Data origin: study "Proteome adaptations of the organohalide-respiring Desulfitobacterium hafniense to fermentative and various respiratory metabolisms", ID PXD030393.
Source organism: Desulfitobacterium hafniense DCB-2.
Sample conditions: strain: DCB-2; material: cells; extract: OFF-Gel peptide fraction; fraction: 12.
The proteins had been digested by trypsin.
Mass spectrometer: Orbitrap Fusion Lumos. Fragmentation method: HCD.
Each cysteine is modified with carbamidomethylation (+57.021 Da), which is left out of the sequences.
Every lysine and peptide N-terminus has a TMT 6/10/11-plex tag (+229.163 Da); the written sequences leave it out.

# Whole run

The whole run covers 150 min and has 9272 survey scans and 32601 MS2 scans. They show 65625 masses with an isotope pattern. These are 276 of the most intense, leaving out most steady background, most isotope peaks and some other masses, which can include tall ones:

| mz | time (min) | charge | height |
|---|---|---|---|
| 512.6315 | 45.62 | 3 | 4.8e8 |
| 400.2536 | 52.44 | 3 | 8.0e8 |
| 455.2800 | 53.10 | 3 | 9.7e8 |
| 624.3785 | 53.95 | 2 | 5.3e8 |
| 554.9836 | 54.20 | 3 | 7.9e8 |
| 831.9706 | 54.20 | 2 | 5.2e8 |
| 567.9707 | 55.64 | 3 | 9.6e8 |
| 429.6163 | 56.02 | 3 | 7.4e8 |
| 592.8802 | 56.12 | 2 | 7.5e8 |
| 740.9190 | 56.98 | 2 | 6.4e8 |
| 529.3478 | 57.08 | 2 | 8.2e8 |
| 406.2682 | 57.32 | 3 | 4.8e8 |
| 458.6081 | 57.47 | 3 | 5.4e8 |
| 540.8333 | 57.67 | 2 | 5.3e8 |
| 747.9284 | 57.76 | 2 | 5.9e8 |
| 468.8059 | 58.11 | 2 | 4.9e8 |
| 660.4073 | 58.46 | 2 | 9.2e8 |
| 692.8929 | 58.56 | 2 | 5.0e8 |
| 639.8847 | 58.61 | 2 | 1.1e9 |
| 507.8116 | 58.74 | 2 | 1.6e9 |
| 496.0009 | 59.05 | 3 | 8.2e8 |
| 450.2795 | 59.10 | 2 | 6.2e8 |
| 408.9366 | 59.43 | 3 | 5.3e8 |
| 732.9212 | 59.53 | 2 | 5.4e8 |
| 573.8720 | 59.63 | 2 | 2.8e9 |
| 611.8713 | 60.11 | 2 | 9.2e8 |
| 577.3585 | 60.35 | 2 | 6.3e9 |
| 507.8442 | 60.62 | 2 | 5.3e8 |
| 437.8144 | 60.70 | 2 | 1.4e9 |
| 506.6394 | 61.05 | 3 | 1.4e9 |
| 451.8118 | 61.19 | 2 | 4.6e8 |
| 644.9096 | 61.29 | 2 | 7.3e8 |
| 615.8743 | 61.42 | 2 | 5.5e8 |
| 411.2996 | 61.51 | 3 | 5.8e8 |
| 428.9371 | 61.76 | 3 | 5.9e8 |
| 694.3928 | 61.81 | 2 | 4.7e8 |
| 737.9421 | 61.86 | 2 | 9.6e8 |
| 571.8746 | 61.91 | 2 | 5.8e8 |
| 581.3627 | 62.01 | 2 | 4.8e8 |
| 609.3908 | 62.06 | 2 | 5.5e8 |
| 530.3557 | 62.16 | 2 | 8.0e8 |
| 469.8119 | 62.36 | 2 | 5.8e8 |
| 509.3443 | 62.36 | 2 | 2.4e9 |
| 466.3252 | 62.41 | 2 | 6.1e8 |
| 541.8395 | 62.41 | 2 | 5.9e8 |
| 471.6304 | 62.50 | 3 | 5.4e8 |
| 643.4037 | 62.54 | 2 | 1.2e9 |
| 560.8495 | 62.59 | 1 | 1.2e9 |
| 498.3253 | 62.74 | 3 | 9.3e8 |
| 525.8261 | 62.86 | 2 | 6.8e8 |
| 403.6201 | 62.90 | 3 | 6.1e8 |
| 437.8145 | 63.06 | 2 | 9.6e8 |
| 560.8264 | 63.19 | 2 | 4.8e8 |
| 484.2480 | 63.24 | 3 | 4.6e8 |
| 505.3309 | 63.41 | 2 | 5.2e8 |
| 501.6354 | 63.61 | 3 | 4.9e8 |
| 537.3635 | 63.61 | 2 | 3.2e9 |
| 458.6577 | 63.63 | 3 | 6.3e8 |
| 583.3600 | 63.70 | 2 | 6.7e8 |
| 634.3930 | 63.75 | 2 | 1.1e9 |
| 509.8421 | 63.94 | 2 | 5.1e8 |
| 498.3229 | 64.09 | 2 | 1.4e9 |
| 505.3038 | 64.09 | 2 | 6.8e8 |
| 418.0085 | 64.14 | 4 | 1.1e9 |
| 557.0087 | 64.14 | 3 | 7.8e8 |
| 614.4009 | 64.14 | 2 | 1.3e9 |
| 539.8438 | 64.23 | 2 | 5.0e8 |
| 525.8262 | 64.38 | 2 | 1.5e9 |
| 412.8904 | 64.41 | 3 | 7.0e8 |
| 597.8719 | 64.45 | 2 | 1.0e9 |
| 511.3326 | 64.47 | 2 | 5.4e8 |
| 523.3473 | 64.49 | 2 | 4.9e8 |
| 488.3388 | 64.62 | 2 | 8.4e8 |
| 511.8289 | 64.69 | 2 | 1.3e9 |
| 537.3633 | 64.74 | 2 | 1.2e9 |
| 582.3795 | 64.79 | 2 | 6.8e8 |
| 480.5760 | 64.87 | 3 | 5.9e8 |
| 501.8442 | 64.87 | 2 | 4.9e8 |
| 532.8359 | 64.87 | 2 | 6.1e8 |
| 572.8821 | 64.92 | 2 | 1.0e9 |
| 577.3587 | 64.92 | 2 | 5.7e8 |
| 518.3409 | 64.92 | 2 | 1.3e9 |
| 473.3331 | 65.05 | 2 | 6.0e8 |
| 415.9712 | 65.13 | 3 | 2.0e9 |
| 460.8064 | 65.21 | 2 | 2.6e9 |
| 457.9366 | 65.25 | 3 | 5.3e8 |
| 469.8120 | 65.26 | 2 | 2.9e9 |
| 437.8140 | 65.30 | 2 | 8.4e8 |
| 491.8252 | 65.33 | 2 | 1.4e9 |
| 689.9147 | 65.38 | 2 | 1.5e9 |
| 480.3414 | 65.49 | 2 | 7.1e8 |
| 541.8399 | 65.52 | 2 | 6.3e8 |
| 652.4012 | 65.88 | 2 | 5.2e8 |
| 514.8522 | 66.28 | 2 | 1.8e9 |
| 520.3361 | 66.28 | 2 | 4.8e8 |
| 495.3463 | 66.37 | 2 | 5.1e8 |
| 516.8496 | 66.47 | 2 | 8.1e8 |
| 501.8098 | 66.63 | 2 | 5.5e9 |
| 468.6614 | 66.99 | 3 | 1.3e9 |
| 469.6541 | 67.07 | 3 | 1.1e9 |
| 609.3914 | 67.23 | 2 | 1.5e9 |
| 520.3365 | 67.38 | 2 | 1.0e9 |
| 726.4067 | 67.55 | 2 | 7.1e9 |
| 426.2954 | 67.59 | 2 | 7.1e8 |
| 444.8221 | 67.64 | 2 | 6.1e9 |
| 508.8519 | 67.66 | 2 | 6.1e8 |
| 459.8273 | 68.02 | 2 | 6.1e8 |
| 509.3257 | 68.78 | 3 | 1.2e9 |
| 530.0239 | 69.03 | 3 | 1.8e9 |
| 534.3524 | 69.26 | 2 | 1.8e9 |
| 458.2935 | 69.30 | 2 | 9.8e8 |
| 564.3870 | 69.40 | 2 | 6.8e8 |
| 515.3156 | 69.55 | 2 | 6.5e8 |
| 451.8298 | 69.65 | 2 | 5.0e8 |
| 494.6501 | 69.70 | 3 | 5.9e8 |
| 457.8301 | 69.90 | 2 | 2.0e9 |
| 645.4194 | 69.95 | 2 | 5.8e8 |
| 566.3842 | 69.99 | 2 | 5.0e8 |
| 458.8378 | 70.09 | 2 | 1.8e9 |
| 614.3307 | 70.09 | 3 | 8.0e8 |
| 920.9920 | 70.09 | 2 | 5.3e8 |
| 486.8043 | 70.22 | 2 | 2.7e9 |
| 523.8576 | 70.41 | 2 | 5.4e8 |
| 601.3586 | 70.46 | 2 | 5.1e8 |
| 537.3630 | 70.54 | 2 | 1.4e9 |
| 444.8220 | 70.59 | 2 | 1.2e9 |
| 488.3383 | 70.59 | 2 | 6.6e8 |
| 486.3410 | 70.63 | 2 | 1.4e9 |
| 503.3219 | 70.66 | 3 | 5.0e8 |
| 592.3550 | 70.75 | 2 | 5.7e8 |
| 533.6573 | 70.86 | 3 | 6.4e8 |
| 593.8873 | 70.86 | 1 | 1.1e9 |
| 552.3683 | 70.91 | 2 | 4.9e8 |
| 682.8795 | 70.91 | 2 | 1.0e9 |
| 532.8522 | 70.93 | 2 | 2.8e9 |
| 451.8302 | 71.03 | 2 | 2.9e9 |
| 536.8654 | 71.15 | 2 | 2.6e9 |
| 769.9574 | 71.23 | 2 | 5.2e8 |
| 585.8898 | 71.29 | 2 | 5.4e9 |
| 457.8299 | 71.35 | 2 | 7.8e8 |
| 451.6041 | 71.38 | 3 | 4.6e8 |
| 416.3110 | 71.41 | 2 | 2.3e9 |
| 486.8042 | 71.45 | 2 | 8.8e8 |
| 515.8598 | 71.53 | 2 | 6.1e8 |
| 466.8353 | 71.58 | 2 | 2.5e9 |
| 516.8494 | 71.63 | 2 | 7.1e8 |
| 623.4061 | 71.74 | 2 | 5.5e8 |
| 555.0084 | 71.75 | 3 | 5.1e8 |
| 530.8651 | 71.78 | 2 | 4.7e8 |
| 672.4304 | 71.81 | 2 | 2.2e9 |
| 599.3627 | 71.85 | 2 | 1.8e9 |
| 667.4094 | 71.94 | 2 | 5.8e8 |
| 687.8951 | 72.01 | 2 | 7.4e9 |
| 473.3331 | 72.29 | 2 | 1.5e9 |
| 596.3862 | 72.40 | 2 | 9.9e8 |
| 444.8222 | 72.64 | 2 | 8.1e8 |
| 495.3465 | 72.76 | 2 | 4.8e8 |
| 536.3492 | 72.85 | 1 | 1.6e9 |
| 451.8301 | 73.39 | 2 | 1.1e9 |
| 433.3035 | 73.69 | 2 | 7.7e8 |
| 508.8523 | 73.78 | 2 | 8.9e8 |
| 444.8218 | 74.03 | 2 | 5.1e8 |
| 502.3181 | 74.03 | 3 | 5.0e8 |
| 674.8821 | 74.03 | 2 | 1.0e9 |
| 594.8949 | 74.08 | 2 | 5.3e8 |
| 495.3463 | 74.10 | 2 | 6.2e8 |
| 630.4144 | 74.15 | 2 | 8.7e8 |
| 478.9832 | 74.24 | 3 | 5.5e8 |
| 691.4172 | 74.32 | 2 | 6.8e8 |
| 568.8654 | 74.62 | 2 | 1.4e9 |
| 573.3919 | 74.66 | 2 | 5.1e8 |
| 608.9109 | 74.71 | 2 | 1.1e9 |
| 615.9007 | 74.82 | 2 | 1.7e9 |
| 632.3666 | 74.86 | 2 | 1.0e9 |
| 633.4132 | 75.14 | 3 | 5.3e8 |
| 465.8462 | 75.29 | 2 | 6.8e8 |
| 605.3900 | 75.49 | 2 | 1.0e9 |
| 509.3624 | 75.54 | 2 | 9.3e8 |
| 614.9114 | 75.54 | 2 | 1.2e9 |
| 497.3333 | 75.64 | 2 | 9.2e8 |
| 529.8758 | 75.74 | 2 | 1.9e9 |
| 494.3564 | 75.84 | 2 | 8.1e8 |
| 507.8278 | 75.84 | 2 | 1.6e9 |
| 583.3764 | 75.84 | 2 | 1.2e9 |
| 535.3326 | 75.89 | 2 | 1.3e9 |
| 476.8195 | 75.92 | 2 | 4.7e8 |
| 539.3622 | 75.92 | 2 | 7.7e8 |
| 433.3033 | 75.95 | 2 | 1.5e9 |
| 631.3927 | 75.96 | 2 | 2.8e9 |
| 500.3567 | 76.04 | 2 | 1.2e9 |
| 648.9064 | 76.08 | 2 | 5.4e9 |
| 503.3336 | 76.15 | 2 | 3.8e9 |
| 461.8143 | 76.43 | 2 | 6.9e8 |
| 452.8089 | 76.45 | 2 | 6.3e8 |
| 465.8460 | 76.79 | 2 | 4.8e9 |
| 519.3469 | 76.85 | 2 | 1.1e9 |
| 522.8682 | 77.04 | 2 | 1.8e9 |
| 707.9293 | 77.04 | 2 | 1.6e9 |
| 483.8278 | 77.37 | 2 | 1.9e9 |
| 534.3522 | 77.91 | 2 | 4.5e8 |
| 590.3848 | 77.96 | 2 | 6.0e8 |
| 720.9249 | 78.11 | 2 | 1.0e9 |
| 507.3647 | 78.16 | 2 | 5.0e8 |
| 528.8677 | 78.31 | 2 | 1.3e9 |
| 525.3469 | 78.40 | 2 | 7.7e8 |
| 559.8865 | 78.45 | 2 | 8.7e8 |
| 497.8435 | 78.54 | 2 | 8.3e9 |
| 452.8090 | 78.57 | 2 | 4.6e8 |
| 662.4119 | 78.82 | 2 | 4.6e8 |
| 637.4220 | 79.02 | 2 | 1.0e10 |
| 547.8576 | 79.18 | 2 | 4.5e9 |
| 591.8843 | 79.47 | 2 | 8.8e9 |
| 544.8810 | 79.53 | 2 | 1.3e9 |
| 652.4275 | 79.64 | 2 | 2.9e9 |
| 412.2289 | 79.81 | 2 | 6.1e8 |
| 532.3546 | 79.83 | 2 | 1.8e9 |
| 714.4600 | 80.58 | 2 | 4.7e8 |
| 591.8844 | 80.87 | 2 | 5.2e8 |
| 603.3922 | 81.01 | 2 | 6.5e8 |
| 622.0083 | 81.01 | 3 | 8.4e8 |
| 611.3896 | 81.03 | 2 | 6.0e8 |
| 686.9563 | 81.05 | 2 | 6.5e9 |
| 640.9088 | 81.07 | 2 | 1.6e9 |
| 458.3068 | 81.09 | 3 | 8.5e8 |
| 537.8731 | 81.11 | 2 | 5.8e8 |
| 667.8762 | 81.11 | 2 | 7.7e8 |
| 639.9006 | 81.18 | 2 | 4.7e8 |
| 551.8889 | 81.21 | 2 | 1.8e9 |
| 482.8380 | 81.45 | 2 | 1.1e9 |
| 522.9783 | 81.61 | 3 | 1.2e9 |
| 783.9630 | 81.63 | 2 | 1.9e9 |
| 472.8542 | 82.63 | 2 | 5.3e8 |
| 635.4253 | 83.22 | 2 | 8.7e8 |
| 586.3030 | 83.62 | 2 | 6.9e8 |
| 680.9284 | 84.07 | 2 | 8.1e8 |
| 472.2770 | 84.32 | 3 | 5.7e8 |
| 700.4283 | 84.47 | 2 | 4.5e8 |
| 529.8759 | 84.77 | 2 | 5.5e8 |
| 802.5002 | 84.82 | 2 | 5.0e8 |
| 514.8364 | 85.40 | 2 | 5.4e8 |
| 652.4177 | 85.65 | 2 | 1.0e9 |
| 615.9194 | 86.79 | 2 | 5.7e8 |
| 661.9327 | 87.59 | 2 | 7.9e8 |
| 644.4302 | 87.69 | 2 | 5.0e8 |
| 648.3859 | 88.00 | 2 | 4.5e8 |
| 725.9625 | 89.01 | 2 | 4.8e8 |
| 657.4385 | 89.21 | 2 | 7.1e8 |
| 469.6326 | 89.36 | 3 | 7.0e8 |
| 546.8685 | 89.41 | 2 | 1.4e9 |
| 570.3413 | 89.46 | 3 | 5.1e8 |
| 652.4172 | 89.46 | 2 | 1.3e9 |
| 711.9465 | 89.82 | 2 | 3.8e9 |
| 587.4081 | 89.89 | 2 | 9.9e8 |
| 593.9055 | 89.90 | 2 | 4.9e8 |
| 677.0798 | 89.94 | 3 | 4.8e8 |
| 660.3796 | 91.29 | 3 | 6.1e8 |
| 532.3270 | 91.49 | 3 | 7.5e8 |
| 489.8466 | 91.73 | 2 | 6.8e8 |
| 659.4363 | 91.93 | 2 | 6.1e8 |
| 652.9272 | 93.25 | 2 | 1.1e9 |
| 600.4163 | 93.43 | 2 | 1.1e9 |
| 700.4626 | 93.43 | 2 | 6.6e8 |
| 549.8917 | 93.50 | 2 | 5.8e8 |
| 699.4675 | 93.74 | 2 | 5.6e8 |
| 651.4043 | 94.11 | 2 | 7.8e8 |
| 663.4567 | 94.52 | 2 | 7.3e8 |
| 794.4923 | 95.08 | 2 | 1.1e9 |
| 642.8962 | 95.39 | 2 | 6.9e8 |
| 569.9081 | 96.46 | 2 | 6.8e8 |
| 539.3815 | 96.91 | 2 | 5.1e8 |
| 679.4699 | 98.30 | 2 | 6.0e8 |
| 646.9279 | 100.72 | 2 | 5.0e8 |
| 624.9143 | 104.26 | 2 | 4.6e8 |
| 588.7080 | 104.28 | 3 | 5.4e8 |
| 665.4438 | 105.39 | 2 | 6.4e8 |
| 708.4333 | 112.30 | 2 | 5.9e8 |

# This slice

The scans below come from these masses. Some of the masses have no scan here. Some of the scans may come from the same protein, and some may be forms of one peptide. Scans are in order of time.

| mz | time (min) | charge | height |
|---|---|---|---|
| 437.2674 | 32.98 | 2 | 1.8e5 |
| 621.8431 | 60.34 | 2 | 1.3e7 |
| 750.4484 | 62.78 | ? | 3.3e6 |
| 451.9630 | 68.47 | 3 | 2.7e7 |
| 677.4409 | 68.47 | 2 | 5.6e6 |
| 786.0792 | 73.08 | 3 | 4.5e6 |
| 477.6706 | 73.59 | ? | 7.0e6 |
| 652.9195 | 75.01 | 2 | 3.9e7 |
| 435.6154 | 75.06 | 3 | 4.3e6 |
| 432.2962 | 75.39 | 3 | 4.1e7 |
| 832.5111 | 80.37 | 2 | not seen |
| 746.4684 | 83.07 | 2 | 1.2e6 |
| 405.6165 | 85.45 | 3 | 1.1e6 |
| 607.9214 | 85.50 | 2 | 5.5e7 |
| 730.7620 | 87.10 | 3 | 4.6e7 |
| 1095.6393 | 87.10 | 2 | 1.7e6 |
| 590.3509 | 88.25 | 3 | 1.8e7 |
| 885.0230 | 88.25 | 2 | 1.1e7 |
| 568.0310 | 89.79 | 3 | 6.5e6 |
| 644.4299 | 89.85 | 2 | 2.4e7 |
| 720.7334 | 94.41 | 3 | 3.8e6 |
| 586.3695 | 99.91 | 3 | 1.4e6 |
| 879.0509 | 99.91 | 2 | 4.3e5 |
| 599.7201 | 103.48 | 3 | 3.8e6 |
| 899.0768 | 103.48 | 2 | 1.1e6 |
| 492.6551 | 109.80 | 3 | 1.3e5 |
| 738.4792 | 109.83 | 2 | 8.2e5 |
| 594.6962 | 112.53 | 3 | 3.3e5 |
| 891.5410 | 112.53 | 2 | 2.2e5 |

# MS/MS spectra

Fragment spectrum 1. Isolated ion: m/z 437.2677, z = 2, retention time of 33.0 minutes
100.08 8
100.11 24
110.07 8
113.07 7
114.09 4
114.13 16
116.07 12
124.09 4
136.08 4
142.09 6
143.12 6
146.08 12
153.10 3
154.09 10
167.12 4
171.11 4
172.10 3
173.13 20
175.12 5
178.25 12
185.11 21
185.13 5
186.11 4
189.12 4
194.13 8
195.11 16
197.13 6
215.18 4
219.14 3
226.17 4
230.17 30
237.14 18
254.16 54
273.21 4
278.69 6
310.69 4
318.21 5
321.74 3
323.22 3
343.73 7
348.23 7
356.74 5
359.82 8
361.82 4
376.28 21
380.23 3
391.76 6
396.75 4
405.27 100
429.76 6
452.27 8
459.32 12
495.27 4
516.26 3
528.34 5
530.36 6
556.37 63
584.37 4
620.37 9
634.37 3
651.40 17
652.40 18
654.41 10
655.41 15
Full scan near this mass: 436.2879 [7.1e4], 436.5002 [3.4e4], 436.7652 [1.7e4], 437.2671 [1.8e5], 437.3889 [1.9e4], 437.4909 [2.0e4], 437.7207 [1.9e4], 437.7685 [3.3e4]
Top candidate: no confident match

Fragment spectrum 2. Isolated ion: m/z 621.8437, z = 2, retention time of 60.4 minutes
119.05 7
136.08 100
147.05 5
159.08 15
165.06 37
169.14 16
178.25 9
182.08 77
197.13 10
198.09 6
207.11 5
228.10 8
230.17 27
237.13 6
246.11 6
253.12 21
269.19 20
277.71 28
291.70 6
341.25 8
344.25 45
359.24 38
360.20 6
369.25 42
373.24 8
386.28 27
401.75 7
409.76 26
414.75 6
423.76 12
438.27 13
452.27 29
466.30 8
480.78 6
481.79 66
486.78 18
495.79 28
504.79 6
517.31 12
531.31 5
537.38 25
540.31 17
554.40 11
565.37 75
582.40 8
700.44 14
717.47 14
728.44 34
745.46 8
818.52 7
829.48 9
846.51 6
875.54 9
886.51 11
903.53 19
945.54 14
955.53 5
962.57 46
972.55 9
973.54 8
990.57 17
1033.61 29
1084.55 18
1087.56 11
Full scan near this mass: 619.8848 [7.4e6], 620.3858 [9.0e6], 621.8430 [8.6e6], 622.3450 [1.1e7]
Top candidate: RPVYTGSAY
Chance of being right: 0.99
Fragment ions: imm(Y) (136.08), int TG (159.08), int PV-CO (169.14), y1+ (182.08), int PV (197.13), int TGS-H2O (228.10), whole tag (230.17), int TGS (246.11), y2+ (253.12), int PVY (360.20), b4++ (373.24), b1+ (386.28), b5-H2O++ (414.75), b5++ (423.76), b6++ (452.27), b2-NH3+ (466.30), b7-H2O++ (486.78), b7++ (495.79), b8++ (531.31), a3+ (554.40), b3-NH3+ (565.37), b3+ (582.40), a4+ (717.47), b4-NH3+ (728.44), b4+ (745.46), a5+ (818.52), b5-NH3+ (829.48), b5+ (846.51), a6+ (875.54), b6-NH3+ (886.51), b6+ (903.53), a7+ (962.57), b7-H2O+ (972.55), b7-NH3+ (973.54), b7+ (990.57)

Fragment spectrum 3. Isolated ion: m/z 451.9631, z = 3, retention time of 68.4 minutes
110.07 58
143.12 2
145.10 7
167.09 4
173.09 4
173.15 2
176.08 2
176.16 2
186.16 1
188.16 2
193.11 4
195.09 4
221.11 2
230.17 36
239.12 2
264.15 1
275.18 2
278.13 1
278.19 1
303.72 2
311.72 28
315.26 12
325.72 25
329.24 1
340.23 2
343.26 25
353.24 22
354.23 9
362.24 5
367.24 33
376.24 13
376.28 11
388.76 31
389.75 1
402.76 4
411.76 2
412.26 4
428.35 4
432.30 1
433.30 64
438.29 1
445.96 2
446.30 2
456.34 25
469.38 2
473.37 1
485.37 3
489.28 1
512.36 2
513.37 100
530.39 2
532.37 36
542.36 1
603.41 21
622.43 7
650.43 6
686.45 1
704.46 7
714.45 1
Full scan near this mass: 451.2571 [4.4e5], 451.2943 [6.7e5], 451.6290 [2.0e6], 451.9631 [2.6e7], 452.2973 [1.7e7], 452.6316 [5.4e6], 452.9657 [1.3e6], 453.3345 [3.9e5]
Top candidate: LLGHTAVGK
Chance of being right: 0.99
Fragment ions: imm(H) (110.07), int TA-CO (145.10), int GH-CO (167.09), int TA (173.09), int GH (195.09), int HT-H2O (221.11), whole tag (230.17), int HT (239.12), a1+ (315.26), b4++ (325.72), b1+ (343.26), b5-H2O++ (367.24), b5++ (376.24), y1+ (376.28), b6-H2O++ (402.76), b6++ (411.76), y6-H2O++ (412.26), a2+ (428.35), y2+ (433.30), prec-H2O+++ (445.96), prec-H2O+++ isotope (446.30), b2+ (456.34), a3+ (485.37), b3+ (513.37), y3+ (532.37), y4+ (603.41), a4+ (622.43), b4+ (650.43), y5-H2O+ (686.45), y5+ (704.46)

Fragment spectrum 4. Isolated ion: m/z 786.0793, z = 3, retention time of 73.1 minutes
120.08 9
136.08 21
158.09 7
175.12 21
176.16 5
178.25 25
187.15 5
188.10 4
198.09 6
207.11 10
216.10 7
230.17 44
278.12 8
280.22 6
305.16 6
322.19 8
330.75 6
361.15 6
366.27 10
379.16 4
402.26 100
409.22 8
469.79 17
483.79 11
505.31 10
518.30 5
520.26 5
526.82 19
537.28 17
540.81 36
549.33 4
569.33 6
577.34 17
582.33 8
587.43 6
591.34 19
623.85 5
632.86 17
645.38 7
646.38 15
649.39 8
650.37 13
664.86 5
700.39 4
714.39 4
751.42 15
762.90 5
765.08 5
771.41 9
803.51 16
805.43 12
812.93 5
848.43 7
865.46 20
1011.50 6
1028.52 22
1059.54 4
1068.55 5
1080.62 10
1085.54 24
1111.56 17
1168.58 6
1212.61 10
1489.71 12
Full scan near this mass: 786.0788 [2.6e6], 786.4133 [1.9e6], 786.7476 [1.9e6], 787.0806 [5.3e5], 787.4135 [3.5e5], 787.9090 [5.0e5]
Top candidate: KTDYNTM(+15.99)YNTIQSFR
Chance of being right: 0.99
Fragment ions: imm(F) (120.08), imm(Y) (136.08), y1-NH3+ (158.09), y1+ (175.12), int NT-CO (188.10), int NT-H2O (198.09), int NT (216.10), whole tag (230.17), int YN (278.12), y2-NH3+ (305.16), y2+ (322.19), int YNT-H2O (361.15), int YNT (379.16), b3++ (402.26), y3+ (409.22), b4++ (483.79), y4-NH3+ (520.26), y4+ (537.28), b5++ (540.81), b6-H2O++ (582.33), b1+ (587.43), b6++ (591.34), y5+ (650.37), b7++ (664.86), y6+ (751.42), b3+ (803.51), y7-NH3+ (848.43), y7+ (865.46), y8-NH3+ (1011.50), y8+ (1028.52), b5+ (1080.62), y9-CH4SO+ (1111.56), y10-CH4SO+ (1212.61), y12-CH4SO+ (1489.71)

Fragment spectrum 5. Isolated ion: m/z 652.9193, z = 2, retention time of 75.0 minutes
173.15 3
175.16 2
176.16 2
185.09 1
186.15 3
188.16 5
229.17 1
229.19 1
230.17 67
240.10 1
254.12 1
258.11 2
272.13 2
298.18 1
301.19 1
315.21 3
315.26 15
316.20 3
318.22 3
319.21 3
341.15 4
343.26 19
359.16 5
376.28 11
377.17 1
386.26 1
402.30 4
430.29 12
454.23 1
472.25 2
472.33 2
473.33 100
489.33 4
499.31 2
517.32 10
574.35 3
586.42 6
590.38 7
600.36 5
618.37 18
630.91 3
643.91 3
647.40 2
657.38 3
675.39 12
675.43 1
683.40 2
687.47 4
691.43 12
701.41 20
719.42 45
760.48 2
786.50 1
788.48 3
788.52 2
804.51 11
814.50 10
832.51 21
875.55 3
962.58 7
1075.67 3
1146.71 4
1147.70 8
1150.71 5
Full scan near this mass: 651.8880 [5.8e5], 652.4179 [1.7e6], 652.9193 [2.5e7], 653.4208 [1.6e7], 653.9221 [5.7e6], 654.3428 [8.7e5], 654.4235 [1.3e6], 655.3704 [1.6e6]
Top candidate: LSSTTIPK
Chance of being right: 0.99
Fragment ions: whole tag (230.17), a1+ (315.26), b1+ (343.26), y1+ (376.28), int SSTT (377.17), a2+ (402.30), b2+ (430.29), y2+ (473.33), a3+ (489.33), b3-H2O+ (499.31), b3+ (517.32), y3+ (586.42), a4+ (590.38), b4-H2O+ (600.36), b4+ (618.37), prec-H2O++ (643.91), y4+ (687.47), a5+ (691.43), b5-H2O+ (701.41), b5+ (719.42), y5+ (788.52), a6+ (804.51), b6-H2O+ (814.50), b6+ (832.51), y6+ (875.55), y7+ (962.58)

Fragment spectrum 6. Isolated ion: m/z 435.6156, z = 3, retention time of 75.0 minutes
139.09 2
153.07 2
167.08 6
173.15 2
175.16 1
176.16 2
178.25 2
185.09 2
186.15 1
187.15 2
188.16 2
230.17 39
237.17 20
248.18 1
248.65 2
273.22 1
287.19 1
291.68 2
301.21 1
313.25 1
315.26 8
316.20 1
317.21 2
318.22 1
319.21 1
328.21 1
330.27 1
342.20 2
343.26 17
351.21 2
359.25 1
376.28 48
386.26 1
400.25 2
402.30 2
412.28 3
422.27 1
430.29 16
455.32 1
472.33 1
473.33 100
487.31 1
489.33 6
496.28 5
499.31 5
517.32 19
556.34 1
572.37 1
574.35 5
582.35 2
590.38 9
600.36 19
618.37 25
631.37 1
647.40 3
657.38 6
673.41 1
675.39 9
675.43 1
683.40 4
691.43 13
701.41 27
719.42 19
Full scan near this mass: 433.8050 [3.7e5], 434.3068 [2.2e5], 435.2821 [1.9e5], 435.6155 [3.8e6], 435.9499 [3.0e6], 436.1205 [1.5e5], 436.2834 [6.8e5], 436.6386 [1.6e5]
The same neutral mass as scan 5, in a different charge state and at about the same time. Shared peaks include scan 5's b1+, b2+, b3+, b4+, b5+, y1+ and y2+.
Top candidate: LSSTTIPK
Chance of being right: 0.99
Fragment ions: whole tag (230.17), y2++ (237.17), a1+ (315.26), b1+ (343.26), y1-NH3+ (359.25), y1+ (376.28), a2+ (402.30), b2-H2O+ (412.28), b2+ (430.29), y2-H2O+ (455.32), y2+ (473.33), a3+ (489.33), b3-H2O+ (499.31), b3+ (517.32), a4+ (590.38), b4-H2O+ (600.36), b4+ (618.37), a5+ (691.43), b5-H2O+ (701.41), b5+ (719.42)

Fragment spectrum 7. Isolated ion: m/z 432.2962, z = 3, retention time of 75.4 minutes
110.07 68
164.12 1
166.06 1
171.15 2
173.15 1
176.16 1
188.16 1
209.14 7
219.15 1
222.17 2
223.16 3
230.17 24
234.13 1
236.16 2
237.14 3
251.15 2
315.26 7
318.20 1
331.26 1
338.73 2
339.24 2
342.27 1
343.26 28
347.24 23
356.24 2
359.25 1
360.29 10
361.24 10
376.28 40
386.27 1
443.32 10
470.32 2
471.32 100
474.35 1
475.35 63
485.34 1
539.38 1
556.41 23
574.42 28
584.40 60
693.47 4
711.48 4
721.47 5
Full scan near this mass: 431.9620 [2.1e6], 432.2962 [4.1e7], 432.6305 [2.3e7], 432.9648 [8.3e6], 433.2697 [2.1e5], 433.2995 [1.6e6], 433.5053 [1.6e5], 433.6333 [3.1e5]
Top candidate: LQLHVVK
Chance of being right: 0.99
Fragment ions: imm(H) (110.07), int HV-CO (209.14), int LH-CO (223.16), whole tag (230.17), int HV (237.14), int LH (251.15), a1+ (315.26), b1+ (343.26), y4++ (356.24), y1-NH3+ (359.25), b4++ (361.24), y1+ (376.28), a2+ (443.32), b2+ (471.32), y2+ (475.35), a3+ (556.41), y3+ (574.42), b3+ (584.40), y4-H2O+ (693.47), y4+ (711.48), b4+ (721.47)

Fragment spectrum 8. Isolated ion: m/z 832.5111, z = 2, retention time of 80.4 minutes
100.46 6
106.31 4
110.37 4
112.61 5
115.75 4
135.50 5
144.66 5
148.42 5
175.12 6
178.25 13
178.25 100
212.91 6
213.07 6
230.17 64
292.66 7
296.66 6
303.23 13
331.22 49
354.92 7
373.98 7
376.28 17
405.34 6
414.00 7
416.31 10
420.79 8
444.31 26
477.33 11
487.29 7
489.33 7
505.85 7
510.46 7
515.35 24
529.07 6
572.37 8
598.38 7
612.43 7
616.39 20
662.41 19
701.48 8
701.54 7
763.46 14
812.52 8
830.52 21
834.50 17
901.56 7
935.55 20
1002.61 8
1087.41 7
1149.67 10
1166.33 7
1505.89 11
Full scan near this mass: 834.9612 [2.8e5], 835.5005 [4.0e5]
Top candidate: TLATLTATGQTK
Chance of being right: 0.99
Fragment ions: whole tag (230.17), a1+ (303.23), b1+ (331.22), y1+ (376.28), a2+ (416.31), b2+ (444.31), y2+ (477.33), b3+ (515.35), b4-H2O+ (598.38), b4+ (616.39), y4+ (662.41), y5+ (763.46), b6-H2O+ (812.52), b6+ (830.52), y6+ (834.50), y7+ (935.55), b8+ (1002.61), y9+ (1149.67)

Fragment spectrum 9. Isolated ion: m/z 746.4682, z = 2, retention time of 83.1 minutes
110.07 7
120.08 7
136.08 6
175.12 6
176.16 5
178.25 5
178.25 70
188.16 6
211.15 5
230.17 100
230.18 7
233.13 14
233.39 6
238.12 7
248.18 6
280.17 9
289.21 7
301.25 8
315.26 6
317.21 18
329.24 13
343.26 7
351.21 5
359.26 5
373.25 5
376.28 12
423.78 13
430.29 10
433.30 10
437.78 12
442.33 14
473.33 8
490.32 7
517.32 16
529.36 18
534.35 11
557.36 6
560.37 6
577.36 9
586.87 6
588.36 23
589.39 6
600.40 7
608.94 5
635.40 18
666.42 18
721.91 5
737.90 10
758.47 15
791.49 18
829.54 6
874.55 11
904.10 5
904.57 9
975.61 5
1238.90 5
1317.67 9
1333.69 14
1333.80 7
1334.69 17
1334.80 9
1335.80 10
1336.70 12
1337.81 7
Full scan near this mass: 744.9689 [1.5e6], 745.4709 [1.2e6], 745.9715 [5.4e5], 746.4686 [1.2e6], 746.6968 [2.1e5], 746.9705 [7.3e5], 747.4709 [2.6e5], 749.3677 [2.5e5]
Top candidate: SLSAIGVTTGK
Chance of being right: 0.99
Fragment ions: whole tag (230.17), a1+ (289.21), b1+ (317.21), y1+ (376.28), b2+ (430.29), y2+ (433.30), b3+ (517.32), y3+ (534.35), a4+ (560.37), b4+ (588.36), y4+ (635.40), b6+ (758.47), y6+ (791.49), y7+ (904.57), y8+ (975.61)

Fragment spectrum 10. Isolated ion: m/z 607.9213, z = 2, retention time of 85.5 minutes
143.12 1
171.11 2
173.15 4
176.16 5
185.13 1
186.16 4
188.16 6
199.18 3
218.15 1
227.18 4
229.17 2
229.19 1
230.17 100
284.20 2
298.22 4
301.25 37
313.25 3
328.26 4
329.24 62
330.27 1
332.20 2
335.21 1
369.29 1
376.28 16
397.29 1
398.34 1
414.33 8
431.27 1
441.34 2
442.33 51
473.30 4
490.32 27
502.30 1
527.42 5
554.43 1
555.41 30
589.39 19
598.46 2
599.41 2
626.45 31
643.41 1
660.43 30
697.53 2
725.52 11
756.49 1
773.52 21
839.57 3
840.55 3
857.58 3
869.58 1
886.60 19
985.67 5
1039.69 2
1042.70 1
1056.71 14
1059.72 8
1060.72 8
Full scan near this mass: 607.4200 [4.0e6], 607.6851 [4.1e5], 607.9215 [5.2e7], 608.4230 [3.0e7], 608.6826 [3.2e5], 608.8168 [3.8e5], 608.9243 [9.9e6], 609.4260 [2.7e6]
Top candidate: VIIAVNK
Chance of being right: 0.99
Fragment ions: int AV-CO (143.12), int AV (171.11), int IA (185.13), int II-CO (199.18), int II (227.18), whole tag (230.17), int IAV (284.20), int IIA (298.22), a1+ (301.25), b1+ (329.24), y1+ (376.28), int IIAV (397.29), a2+ (414.33), b2+ (442.33), y2-NH3+ (473.30), y2+ (490.32), a3+ (527.42), b3+ (555.41), y3+ (589.39), a4+ (598.46), prec-NH3++ (599.41), b4+ (626.45), y4-NH3+ (643.41), y4+ (660.43), a5+ (697.53), b5+ (725.52), y5-NH3+ (756.49), y5+ (773.52), b6+ (839.57), y6-NH3+ (869.58), y6+ (886.60)

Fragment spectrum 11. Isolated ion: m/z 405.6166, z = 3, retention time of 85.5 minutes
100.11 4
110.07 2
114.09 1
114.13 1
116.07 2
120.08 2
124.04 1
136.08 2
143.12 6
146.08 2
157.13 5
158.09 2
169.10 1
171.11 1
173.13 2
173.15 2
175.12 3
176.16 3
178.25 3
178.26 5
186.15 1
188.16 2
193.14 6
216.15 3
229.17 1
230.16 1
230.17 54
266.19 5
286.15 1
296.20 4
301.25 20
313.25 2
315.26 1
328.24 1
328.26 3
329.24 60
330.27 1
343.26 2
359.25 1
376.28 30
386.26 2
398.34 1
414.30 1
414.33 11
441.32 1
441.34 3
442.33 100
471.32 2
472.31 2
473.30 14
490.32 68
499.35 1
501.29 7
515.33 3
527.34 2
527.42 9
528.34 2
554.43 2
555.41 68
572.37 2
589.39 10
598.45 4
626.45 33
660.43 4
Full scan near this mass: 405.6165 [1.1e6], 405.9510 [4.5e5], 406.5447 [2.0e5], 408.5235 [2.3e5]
Same neutral mass as scan 10, in a different charge state and at about the same time. The peaks in common include scan 10's b1+, b2+, b3+, b4+, y1+, y2+, y3+ and y4+.
Top candidate: VIIAVNK
Chance of being right: 0.98
Fragment ions: int AV-CO (143.12), int AV (171.11), whole tag (230.17), a1+ (301.25), b1+ (329.24), y1-NH3+ (359.25), y1+ (376.28), a2+ (414.33), b2+ (442.33), y2-H2O+ (472.31), y2-NH3+ (473.30), y2+ (490.32), a3+ (527.42), b3+ (555.41), y3-NH3+ (572.37), y3+ (589.39), a4+ (598.45), b4+ (626.45), y4+ (660.43)

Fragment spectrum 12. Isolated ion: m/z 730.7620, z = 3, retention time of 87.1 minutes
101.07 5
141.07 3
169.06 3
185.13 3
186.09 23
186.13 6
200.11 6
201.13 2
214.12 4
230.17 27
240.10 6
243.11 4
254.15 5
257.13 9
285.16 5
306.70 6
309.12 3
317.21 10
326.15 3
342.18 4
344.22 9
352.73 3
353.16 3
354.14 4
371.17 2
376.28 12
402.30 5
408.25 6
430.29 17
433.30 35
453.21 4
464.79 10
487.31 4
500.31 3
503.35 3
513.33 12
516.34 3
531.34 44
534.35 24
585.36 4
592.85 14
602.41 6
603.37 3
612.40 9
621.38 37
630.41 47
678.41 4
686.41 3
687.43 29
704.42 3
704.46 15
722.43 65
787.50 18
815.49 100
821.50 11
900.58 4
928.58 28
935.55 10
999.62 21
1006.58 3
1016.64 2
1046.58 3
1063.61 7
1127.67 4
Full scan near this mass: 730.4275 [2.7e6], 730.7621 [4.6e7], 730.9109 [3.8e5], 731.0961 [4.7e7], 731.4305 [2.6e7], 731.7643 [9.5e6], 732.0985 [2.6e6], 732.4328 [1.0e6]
Top candidate: SITVGQLAQGANVTSTGK
Chance of being right: 0.99
Fragment ions: imm(Q) (101.07), int LA (185.13), int GQ (186.09), int NV-CO (186.13), int AQ (200.11), int TV (201.13), int NV (214.12), whole tag (230.17), int GAN (243.11), int AQG (257.13), int VGQ (285.16), b1+ (317.21), int GANV (342.18), int QGAN (371.17), y1+ (376.28), a2+ (402.30), b2+ (430.29), y2+ (433.30), a3+ (503.35), b3-H2O+ (513.33), y3-H2O+ (516.34), b3+ (531.34), y3+ (534.35), a4+ (602.41), y4-H2O+ (603.37), b4-H2O+ (612.40), y4+ (621.38), b4+ (630.41), b5+ (687.43), y5-H2O+ (704.42), y5+ (722.43), a6+ (787.50), b6+ (815.49), y6+ (821.50), a7+ (900.58), b7+ (928.58), y7+ (935.55), b8+ (999.62), y8+ (1006.58), y9-NH3+ (1046.58), y9+ (1063.61), b9+ (1127.67)

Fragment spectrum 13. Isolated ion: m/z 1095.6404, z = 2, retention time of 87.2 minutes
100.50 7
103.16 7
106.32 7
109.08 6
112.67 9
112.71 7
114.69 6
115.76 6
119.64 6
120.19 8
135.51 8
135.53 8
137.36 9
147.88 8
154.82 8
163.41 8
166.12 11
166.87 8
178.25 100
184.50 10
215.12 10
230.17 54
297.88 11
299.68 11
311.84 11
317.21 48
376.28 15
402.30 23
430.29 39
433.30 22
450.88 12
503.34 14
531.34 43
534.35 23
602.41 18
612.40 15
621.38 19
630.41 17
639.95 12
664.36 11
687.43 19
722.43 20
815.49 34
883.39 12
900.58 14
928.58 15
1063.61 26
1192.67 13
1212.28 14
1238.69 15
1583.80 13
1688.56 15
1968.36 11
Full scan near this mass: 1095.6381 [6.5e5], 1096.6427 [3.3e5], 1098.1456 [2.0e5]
Same neutral mass as scan 12, at another charge and at about the same time. Shared peaks include that scan's b6+, b7+, y1+, y2+, y3+, y4+, y5+ and y9+.
Top candidate: SITVGQLAQGANVTSTGK
Chance of being right: 0.99
Fragment ions: whole tag (230.17), b1+ (317.21), y1+ (376.28), a2+ (402.30), b2+ (430.29), y2+ (433.30), a3+ (503.34), b3+ (531.34), y3+ (534.35), a4+ (602.41), b4-H2O+ (612.40), y4+ (621.38), b4+ (630.41), b5+ (687.43), y5+ (722.43), b6+ (815.49), a7+ (900.58), b7+ (928.58), y9+ (1063.61)

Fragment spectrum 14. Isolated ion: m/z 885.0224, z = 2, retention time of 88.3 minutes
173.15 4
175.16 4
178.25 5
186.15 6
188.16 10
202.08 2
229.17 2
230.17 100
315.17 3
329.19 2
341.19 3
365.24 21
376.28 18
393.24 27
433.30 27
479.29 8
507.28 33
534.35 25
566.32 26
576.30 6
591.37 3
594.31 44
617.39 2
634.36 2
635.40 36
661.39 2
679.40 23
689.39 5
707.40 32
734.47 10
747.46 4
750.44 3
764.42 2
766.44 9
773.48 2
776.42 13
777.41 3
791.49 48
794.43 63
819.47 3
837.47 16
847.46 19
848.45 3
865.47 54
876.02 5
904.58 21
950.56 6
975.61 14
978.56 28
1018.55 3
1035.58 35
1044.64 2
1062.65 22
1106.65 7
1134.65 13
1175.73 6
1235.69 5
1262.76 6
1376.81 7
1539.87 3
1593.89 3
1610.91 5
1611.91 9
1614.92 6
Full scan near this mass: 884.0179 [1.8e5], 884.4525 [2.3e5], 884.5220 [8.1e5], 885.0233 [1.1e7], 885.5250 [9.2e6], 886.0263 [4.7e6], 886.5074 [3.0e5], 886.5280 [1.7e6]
Relative to scan 9, this peptide measures about 277.11 Da heavier. Shared peaks include scan 9's y1+, y2+, y3+, y4+, y6+, y7+ and y8+. Moved by the same mass: that scan's b1+ to 594.31 (b3+ here), b2+ to 707.40 (b4+ here), b3+ to 794.43 (b5+ here), b4+ to 865.47 (b6+ here), b6+ to 1035.58 (b8+ here).
Top candidate: YNSLSAIGVTTGK
Chance of being right: 0.99
Fragment ions: int NS (202.08), whole tag (230.17), int NSL (315.17), int SAIG (329.19), a1+ (365.24), y1+ (376.28), b1+ (393.24), y2+ (433.30), a2+ (479.29), b2+ (507.28), y3+ (534.35), a3+ (566.32), b3-H2O+ (576.30), b3+ (594.31), y4-H2O+ (617.39), y4+ (635.40), a4+ (679.40), b4-H2O+ (689.39), b4+ (707.40), y5+ (734.47), a5+ (766.44), y6-H2O+ (773.48), b5-H2O+ (776.42), b5-NH3+ (777.41), y6+ (791.49), b5+ (794.43), a6+ (837.47), b6-H2O+ (847.46), b6-NH3+ (848.45), b6+ (865.47), prec-H2O++ (876.02), y7+ (904.58), a7+ (950.56), y8+ (975.61), b7+ (978.56), b8-NH3+ (1018.55), b8+ (1035.58), y9-H2O+ (1044.64), y9+ (1062.65), a9+ (1106.65), b9+ (1134.65), y10+ (1175.73), b10+ (1235.69), y11+ (1262.76), y12+ (1376.81)

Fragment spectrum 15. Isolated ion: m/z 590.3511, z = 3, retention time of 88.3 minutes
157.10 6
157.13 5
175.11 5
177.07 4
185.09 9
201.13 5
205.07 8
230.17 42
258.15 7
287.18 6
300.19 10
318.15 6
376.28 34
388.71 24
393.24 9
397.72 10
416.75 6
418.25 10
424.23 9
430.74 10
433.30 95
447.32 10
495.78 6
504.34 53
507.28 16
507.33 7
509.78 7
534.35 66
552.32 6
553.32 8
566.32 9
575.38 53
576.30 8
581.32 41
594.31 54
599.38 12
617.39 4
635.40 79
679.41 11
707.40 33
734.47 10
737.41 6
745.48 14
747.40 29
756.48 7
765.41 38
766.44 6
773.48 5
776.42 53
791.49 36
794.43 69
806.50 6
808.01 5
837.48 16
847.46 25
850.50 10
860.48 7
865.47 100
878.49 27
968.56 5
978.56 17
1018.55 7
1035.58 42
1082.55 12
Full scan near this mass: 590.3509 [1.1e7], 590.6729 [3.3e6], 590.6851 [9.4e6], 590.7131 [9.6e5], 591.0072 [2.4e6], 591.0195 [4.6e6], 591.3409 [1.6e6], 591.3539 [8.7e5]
The same neutral mass as scan 14, at another charge and at about the same time. Shared peaks include scan 14's b7+, b8+, y1+, y2+, y3+, y4+, y5+ and y6+.
Top candidate: YNSLSAIGVTTGK
Chance of being right: 0.99
Fragment ions: int GV (157.10), int SL (201.13), whole tag (230.17), int GVT (258.15), y1+ (376.28), b1+ (393.24), y2+ (433.30), b2+ (507.28), y3+ (534.35), a3+ (566.32), b3-H2O+ (576.30), b3+ (594.31), y4-H2O+ (617.39), y4+ (635.40), a4+ (679.41), b4+ (707.40), y5+ (734.47), a5+ (766.44), y6-H2O+ (773.48), b5-H2O+ (776.42), y6+ (791.49), b5+ (794.43), a6+ (837.48), b6-H2O+ (847.46), b6+ (865.47), b7+ (978.56), b8-NH3+ (1018.55), b8+ (1035.58)
Probable co-eluting peptide: STYPSLM(+15.99)GLAGAK [z=3] - b2+ (418.25), y2+ (447.32), y3+ (504.34), y4+ (575.38), b3+ (581.32), y6+ (745.48), b5+ (765.41), b6+ (878.49), b8+ (1082.55)

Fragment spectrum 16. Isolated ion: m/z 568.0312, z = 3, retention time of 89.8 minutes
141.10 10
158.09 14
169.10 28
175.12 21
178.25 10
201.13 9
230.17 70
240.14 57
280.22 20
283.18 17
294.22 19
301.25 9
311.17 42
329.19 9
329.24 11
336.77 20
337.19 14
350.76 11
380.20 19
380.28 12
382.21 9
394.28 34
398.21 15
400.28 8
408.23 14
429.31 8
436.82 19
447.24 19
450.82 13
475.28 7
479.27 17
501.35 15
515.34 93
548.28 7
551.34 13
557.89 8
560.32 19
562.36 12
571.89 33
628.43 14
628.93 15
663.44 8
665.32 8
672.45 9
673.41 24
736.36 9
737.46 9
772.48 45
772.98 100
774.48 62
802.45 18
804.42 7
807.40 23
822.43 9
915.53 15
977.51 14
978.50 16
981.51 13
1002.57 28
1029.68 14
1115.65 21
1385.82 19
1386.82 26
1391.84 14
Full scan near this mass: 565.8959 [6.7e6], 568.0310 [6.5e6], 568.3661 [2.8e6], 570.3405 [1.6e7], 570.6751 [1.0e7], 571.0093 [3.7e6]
Top candidate: KISLEILSQGR
Chance of being right: 0.80
Competing matches: KISLELLSQGR - 0.15
These differ only by I and L, which have the same mass.
Fragment ions under the best match: y1-NH3+ (158.09), y1+ (175.12), whole tag (230.17), b1++ (294.22), int LSQ-H2O (311.17), int LSQ (329.19), b2++ (350.76), b3++ (394.28), y4+ (447.24), b4++ (450.82), b5++ (515.34), y5+ (560.32), prec-NH3+++ (562.36), b6++ (571.89), b7++ (628.43), b7++ isotope (628.93), y6+ (673.41), y7+ (802.45), y8+ (915.53), y9+ (1002.57), b5+ (1029.68), y10+ (1115.65)

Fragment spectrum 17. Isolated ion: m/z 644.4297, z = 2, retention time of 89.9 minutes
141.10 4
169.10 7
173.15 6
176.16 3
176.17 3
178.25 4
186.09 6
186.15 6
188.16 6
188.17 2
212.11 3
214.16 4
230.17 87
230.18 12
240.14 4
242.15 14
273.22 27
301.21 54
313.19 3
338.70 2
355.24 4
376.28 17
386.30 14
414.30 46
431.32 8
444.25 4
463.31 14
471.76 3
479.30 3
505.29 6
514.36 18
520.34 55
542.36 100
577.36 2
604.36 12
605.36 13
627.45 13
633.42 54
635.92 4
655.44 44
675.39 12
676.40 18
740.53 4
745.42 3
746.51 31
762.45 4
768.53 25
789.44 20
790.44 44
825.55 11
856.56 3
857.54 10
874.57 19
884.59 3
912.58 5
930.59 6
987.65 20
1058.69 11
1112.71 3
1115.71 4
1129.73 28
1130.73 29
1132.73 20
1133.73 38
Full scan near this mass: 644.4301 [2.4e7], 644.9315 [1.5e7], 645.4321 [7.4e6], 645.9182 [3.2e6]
Top candidate: ALQILGSK
Chance of being right: 0.99
Fragment ions: int LQ-CO (214.16), whole tag (230.17), int LQ (242.15), a1+ (273.22), b1+ (301.21), int LQI (355.24), y1+ (376.28), a2+ (386.30), b2+ (414.30), y2+ (463.31), a3+ (514.36), y3+ (520.34), b3+ (542.36), a4+ (627.45), y4+ (633.42), prec-NH3++ (635.92), b4+ (655.44), a5+ (740.53), y5+ (746.51), b5+ (768.53), b6+ (825.55), y6-H2O+ (856.56), y6-NH3+ (857.54), y6+ (874.57), a7+ (884.59), b7+ (912.58), y7+ (987.65)

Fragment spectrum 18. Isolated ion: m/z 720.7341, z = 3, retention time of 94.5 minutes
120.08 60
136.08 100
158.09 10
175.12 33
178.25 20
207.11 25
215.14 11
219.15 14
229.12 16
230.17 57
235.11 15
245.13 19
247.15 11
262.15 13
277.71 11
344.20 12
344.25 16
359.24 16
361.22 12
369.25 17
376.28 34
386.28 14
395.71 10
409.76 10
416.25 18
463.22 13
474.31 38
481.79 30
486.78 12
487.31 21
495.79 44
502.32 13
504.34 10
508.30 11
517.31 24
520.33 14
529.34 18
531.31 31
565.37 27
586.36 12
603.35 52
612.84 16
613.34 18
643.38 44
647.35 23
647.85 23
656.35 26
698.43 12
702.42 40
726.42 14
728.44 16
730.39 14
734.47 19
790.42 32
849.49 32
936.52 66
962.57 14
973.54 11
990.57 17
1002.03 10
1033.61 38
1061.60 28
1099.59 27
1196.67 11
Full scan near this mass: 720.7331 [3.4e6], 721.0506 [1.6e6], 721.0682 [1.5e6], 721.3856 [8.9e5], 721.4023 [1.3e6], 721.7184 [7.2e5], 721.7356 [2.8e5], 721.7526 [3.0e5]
Against scan 2, the neutral mass is about 917.51 Da heavier. Recurring here: that scan's b1+, b7+, b7++ and b8++. Moved by the same mass: scan 2's y1+ to 1099.59 (y9+ here).
Top candidate: RPVYTGSAYSFVEIVSR
Chance of being right: 0.99
Fragment ions: imm(F) (120.08), imm(Y) (136.08), y1-NH3+ (158.09), y1+ (175.12), int AY-CO (207.11), int FV-CO (219.15), int VE (229.12), whole tag (230.17), int AY (235.11), y2-NH3+ (245.13), int FV (247.15), y2+ (262.15), y3-NH3+ (344.20), y3+ (361.22), b1+ (386.28), int SFVE (463.22), y4+ (474.31), b7-H2O++ (486.78), b7++ (495.79), b8++ (531.31), b3-NH3+ (565.37), y5+ (603.35), b9++ (612.84), b9++ isotope (613.34), b10-H2O++ (647.35), b10-H2O++ isotope (647.85), b10++ (656.35), y6+ (702.42), b4-NH3+ (728.44), y7+ (849.49), y8+ (936.52), a7+ (962.57), b7-NH3+ (973.54), b7+ (990.57), a8+ (1033.61), b8+ (1061.60), y9+ (1099.59)

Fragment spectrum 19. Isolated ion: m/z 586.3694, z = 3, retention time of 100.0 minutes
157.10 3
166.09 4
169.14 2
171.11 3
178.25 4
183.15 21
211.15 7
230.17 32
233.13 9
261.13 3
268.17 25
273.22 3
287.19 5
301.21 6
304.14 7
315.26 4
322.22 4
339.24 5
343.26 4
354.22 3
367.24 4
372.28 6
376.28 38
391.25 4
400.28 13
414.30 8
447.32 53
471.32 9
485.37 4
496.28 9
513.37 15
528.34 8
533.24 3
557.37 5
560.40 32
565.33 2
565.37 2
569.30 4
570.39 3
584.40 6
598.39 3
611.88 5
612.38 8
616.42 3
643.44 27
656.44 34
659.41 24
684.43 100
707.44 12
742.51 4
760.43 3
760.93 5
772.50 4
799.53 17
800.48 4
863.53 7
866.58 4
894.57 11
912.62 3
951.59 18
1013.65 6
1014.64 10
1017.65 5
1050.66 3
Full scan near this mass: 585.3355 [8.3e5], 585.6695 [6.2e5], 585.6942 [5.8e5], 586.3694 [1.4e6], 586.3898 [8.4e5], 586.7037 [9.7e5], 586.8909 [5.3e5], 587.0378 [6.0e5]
Top candidate: ALGGGVPIGVM(+15.99)LAK
Chance of being right: 0.99
Fragment ions: int GV (157.10), int LG (171.11), int PI-CO (183.15), int PI (211.15), whole tag (230.17), int M(+15.99)L-CO (233.13), int M(+15.99)L (261.13), int PIG (268.17), a1+ (273.22), b1+ (301.21), int GVM(+15.99) (304.14), y4-CH4SO++ (322.22), y4++ (354.22), int GVPI (367.24), y1+ (376.28), b2+ (414.30), y2+ (447.32), b3+ (471.32), b4+ (528.34), y3+ (560.40), y4-CH4SO+ (643.44), a6+ (656.44), b6+ (684.43), y4+ (707.44), y5-CH4SO+ (742.51), y6-CH4SO+ (799.53), y6+ (863.53), a8+ (866.58), b8+ (894.57), y7-CH4SO+ (912.62), b9+ (951.59), b10+ (1050.66)

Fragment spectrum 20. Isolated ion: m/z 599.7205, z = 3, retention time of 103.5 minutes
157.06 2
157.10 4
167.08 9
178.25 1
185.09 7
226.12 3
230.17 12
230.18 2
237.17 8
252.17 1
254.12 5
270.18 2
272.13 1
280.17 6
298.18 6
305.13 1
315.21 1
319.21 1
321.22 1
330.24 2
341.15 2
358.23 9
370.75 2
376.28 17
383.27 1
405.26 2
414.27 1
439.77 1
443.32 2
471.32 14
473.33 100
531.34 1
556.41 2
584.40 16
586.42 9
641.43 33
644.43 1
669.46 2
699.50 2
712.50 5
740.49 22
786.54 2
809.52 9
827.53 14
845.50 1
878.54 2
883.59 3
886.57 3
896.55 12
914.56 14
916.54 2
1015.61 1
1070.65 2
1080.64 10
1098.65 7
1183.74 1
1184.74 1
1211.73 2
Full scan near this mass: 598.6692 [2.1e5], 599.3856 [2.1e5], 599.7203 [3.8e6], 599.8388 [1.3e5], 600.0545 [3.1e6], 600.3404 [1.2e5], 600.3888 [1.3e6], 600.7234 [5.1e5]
Top candidate: QLLGVSSPSLLPK
Chance of being right: 0.99
Fragment ions: int GV (157.10), int SP-H2O (167.08), int SP (185.09), whole tag (230.17), y2++ (237.17), int SSP-H2O (254.12), int LGV (270.18), int SSP (272.13), int PSL-H2O (280.17), int PSL (298.18), a1+ (330.24), b1+ (358.23), y1+ (376.28), int LLGV (383.27), a2+ (443.32), b2+ (471.32), y2+ (473.33), a3+ (556.41), b3+ (584.40), y3+ (586.42), b4+ (641.43), y4+ (699.50), a5+ (712.50), b5+ (740.49), y5+ (786.54), b6-H2O+ (809.52), b6+ (827.53), y6+ (883.59), a7+ (886.57), b7-H2O+ (896.55), b7+ (914.56), a9+ (1070.65), b9-H2O+ (1080.64), b9+ (1098.65), a10+ (1183.74), a10+ isotope (1184.74), b10+ (1211.73)

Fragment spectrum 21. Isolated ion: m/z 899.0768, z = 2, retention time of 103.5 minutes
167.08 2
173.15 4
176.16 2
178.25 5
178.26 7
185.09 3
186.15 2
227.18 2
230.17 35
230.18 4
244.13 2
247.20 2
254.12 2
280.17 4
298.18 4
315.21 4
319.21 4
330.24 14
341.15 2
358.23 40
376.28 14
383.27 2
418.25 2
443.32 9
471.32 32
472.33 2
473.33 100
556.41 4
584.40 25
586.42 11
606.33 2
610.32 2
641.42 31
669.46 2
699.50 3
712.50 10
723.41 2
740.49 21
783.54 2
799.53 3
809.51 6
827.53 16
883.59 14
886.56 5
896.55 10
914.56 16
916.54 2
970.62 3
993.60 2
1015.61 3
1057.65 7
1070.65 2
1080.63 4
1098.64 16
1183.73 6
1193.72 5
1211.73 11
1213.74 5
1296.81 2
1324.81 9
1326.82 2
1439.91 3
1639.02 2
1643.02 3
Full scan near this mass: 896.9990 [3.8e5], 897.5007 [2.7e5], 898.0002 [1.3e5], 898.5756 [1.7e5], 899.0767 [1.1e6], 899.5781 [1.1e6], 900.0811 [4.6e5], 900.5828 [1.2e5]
The same neutral mass as scan 20, in a different charge state and at about the same time. Shared peaks include scan 20's b7+, b9+, b10+, y1+, y2+, y3+, y4+ and y6+.
Top candidate: QLLGVSSPSLLPK
Chance of being right: 0.99
Fragment ions: int SP-H2O (167.08), int SP (185.09), int LL (227.18), whole tag (230.17), int GVS (244.13), int PSL-H2O (280.17), int PSL (298.18), a1+ (330.24), b1+ (358.23), y1+ (376.28), int LLGV (383.27), a2+ (443.32), b2+ (471.32), y2+ (473.33), a3+ (556.41), b3+ (584.40), y3+ (586.42), b4+ (641.42), y4+ (699.50), a5+ (712.50), b5+ (740.49), a6+ (799.53), b6-H2O+ (809.51), b6+ (827.53), y6+ (883.59), a7+ (886.56), b7-H2O+ (896.55), b7+ (914.56), y7+ (970.62), b8-H2O+ (993.60), y8+ (1057.65), a9+ (1070.65), b9-H2O+ (1080.63), b9+ (1098.64), a10+ (1183.73), b10-H2O+ (1193.72), b10+ (1211.73), y10+ (1213.74), a11+ (1296.81), b11+ (1324.81), y11+ (1326.82), y12+ (1439.91)

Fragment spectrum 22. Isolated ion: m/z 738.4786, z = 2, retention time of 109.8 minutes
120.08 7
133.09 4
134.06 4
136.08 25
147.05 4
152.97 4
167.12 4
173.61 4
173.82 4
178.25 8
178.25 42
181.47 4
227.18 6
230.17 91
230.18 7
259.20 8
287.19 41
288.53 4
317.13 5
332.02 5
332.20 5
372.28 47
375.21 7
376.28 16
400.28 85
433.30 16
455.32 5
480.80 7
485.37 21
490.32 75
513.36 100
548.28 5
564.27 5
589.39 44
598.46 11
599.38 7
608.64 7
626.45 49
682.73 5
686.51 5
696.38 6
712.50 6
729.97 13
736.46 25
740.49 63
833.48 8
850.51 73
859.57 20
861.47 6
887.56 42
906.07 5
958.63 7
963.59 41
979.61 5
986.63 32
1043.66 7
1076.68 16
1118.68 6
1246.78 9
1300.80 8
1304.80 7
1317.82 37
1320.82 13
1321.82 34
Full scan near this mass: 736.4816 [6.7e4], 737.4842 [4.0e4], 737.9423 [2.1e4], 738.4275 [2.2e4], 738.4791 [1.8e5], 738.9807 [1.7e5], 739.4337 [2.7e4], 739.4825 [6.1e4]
Top candidate: GLLINFVGGK
Chance of being right: 0.99
Fragment ions: imm(F) (120.08), int LL (227.18), whole tag (230.17), a1+ (259.20), b1+ (287.19), a2+ (372.28), int INF (375.21), y1+ (376.28), b2+ (400.28), y2+ (433.30), a3+ (485.37), y3+ (490.32), b3+ (513.36), y4+ (589.39), a4+ (598.46), b4+ (626.45), a5+ (712.50), prec-NH3++ (729.97), y5+ (736.46), b5+ (740.49), y6-NH3+ (833.48), y6+ (850.51), a6+ (859.57), b6+ (887.56), a7+ (958.63), y7+ (963.59), b7+ (986.63), b8+ (1043.66), y8+ (1076.68)

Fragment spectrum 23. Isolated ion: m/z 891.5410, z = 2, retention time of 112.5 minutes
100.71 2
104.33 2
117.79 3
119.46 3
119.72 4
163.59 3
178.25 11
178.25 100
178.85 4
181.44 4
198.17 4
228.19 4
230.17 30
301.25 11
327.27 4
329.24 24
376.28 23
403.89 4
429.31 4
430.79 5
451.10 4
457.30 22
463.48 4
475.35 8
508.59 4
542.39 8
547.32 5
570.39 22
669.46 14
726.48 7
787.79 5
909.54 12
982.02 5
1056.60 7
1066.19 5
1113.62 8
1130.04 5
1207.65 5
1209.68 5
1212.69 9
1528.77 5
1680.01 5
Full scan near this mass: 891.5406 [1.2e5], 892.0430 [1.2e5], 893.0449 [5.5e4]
Top candidate: VQLVGFGTFEVK
Chance of being right: 0.99
Fragment ions: whole tag (230.17), a1+ (301.25), b1+ (329.24), y1+ (376.28), a2+ (429.31), b2+ (457.30), y2+ (475.35), a3+ (542.39), b3+ (570.39), b4+ (669.46), b5+ (726.48), y6+ (909.54), y7+ (1056.60), y8+ (1113.62), y9+ (1212.69)

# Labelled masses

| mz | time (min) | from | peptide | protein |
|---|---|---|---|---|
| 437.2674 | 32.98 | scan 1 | not assigned | - |
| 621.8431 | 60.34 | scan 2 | RPVYTGSAY | Electron transfer flavoprotein alpha/beta-subunit (B8FXG5) |
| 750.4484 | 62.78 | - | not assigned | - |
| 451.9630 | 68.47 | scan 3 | LLGHTAVGK | Electron transfer flavoprotein alpha/beta-subunit (B8FXG5) |
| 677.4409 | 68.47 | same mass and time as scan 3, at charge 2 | LLGHTAVGK | Electron transfer flavoprotein alpha/beta-subunit (B8FXG5) |
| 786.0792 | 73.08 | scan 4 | KTDYNTM(+15.99)YNTIQSFR | Flagellar hook-associated protein 2 (B8FTT2) |
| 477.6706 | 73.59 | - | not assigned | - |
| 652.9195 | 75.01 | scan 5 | LSSTTIPK | Flagellar hook-associated protein 2 (B8FTT2) |
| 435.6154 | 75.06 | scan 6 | LSSTTIPK | Flagellar hook-associated protein 2 (B8FTT2) |
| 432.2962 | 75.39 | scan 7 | LQLHVVK | Flagellar hook-associated protein 2 (B8FTT2) |
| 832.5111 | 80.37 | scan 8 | TLATLTATGQTK | argD |
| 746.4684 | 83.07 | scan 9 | SLSAIGVTTGK | Flagellar hook-associated protein 2 (B8FTT2) |
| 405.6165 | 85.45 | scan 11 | VIIAVNK | Electron transfer flavoprotein alpha/beta-subunit (B8FXG5) |
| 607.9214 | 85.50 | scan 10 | VIIAVNK | Electron transfer flavoprotein alpha/beta-subunit (B8FXG5) |
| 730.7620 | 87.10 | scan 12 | SITVGQLAQGANVTSTGK | Flagellar hook-associated protein 2 (B8FTT2) |
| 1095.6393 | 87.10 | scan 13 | SITVGQLAQGANVTSTGK | Flagellar hook-associated protein 2 (B8FTT2) |
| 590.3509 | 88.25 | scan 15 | YNSLSAIGVTTGK | Flagellar hook-associated protein 2 (B8FTT2) |
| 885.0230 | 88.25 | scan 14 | YNSLSAIGVTTGK | Flagellar hook-associated protein 2 (B8FTT2) |
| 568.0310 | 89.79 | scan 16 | KISLEILSQGR (I or L uncertain) | Electron transfer flavoprotein alpha/beta-subunit (B8FXG5) |
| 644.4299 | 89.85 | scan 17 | ALQILGSK | trpD |
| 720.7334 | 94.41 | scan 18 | RPVYTGSAYSFVEIVSR | Electron transfer flavoprotein alpha/beta-subunit (B8FXG5) |
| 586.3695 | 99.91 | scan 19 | ALGGGVPIGVM(+15.99)LAK | argD |
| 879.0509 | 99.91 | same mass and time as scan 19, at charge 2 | ALGGGVPIGVM(+15.99)LAK | argD |
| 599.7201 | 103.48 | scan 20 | QLLGVSSPSLLPK | trpD |
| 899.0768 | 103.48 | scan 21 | QLLGVSSPSLLPK | trpD |
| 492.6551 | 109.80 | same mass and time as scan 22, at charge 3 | GLLINFVGGK | argD |
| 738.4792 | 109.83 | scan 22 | GLLINFVGGK | argD |
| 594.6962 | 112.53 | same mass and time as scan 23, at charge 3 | VQLVGFGTFEVK | Histone family protein DNA-binding protein (B8FZC1) |
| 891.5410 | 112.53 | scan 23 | VQLVGFGTFEVK | Histone family protein DNA-binding protein (B8FZC1) |

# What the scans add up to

- Scans 2, 3, 10, 11, 16 and 18: 5 peptides of Electron transfer flavoprotein alpha/beta-subunit (Dhaf_2861, B8FXG5). These scans cover residues 18-28, 95-103, 136-152 and 288-294 of its 329 residues.
- Scans 4, 5, 6, 7, 9, 12, 13, 14 and 15: 6 peptides of Flagellar hook-associated protein 2 (Dhaf_4166, B8FTT2). These scans cover residues 44-58, 67-74, 98-115, 213-219 and 369-381 of its 510 residues.
- Scans 8, 19 and 22: 3 peptides of Acetylornithine aminotransferase (argD, B8FWV0). These scans cover residues 144-155, 255-268 and 360-369 of its 399 residues.
- Scans 17, 20 and 21: 2 peptides of Anthranilate phosphoribosyltransferase (trpD, B8FVH5). These scans cover residues 192-204 and 208-215 of its 336 residues.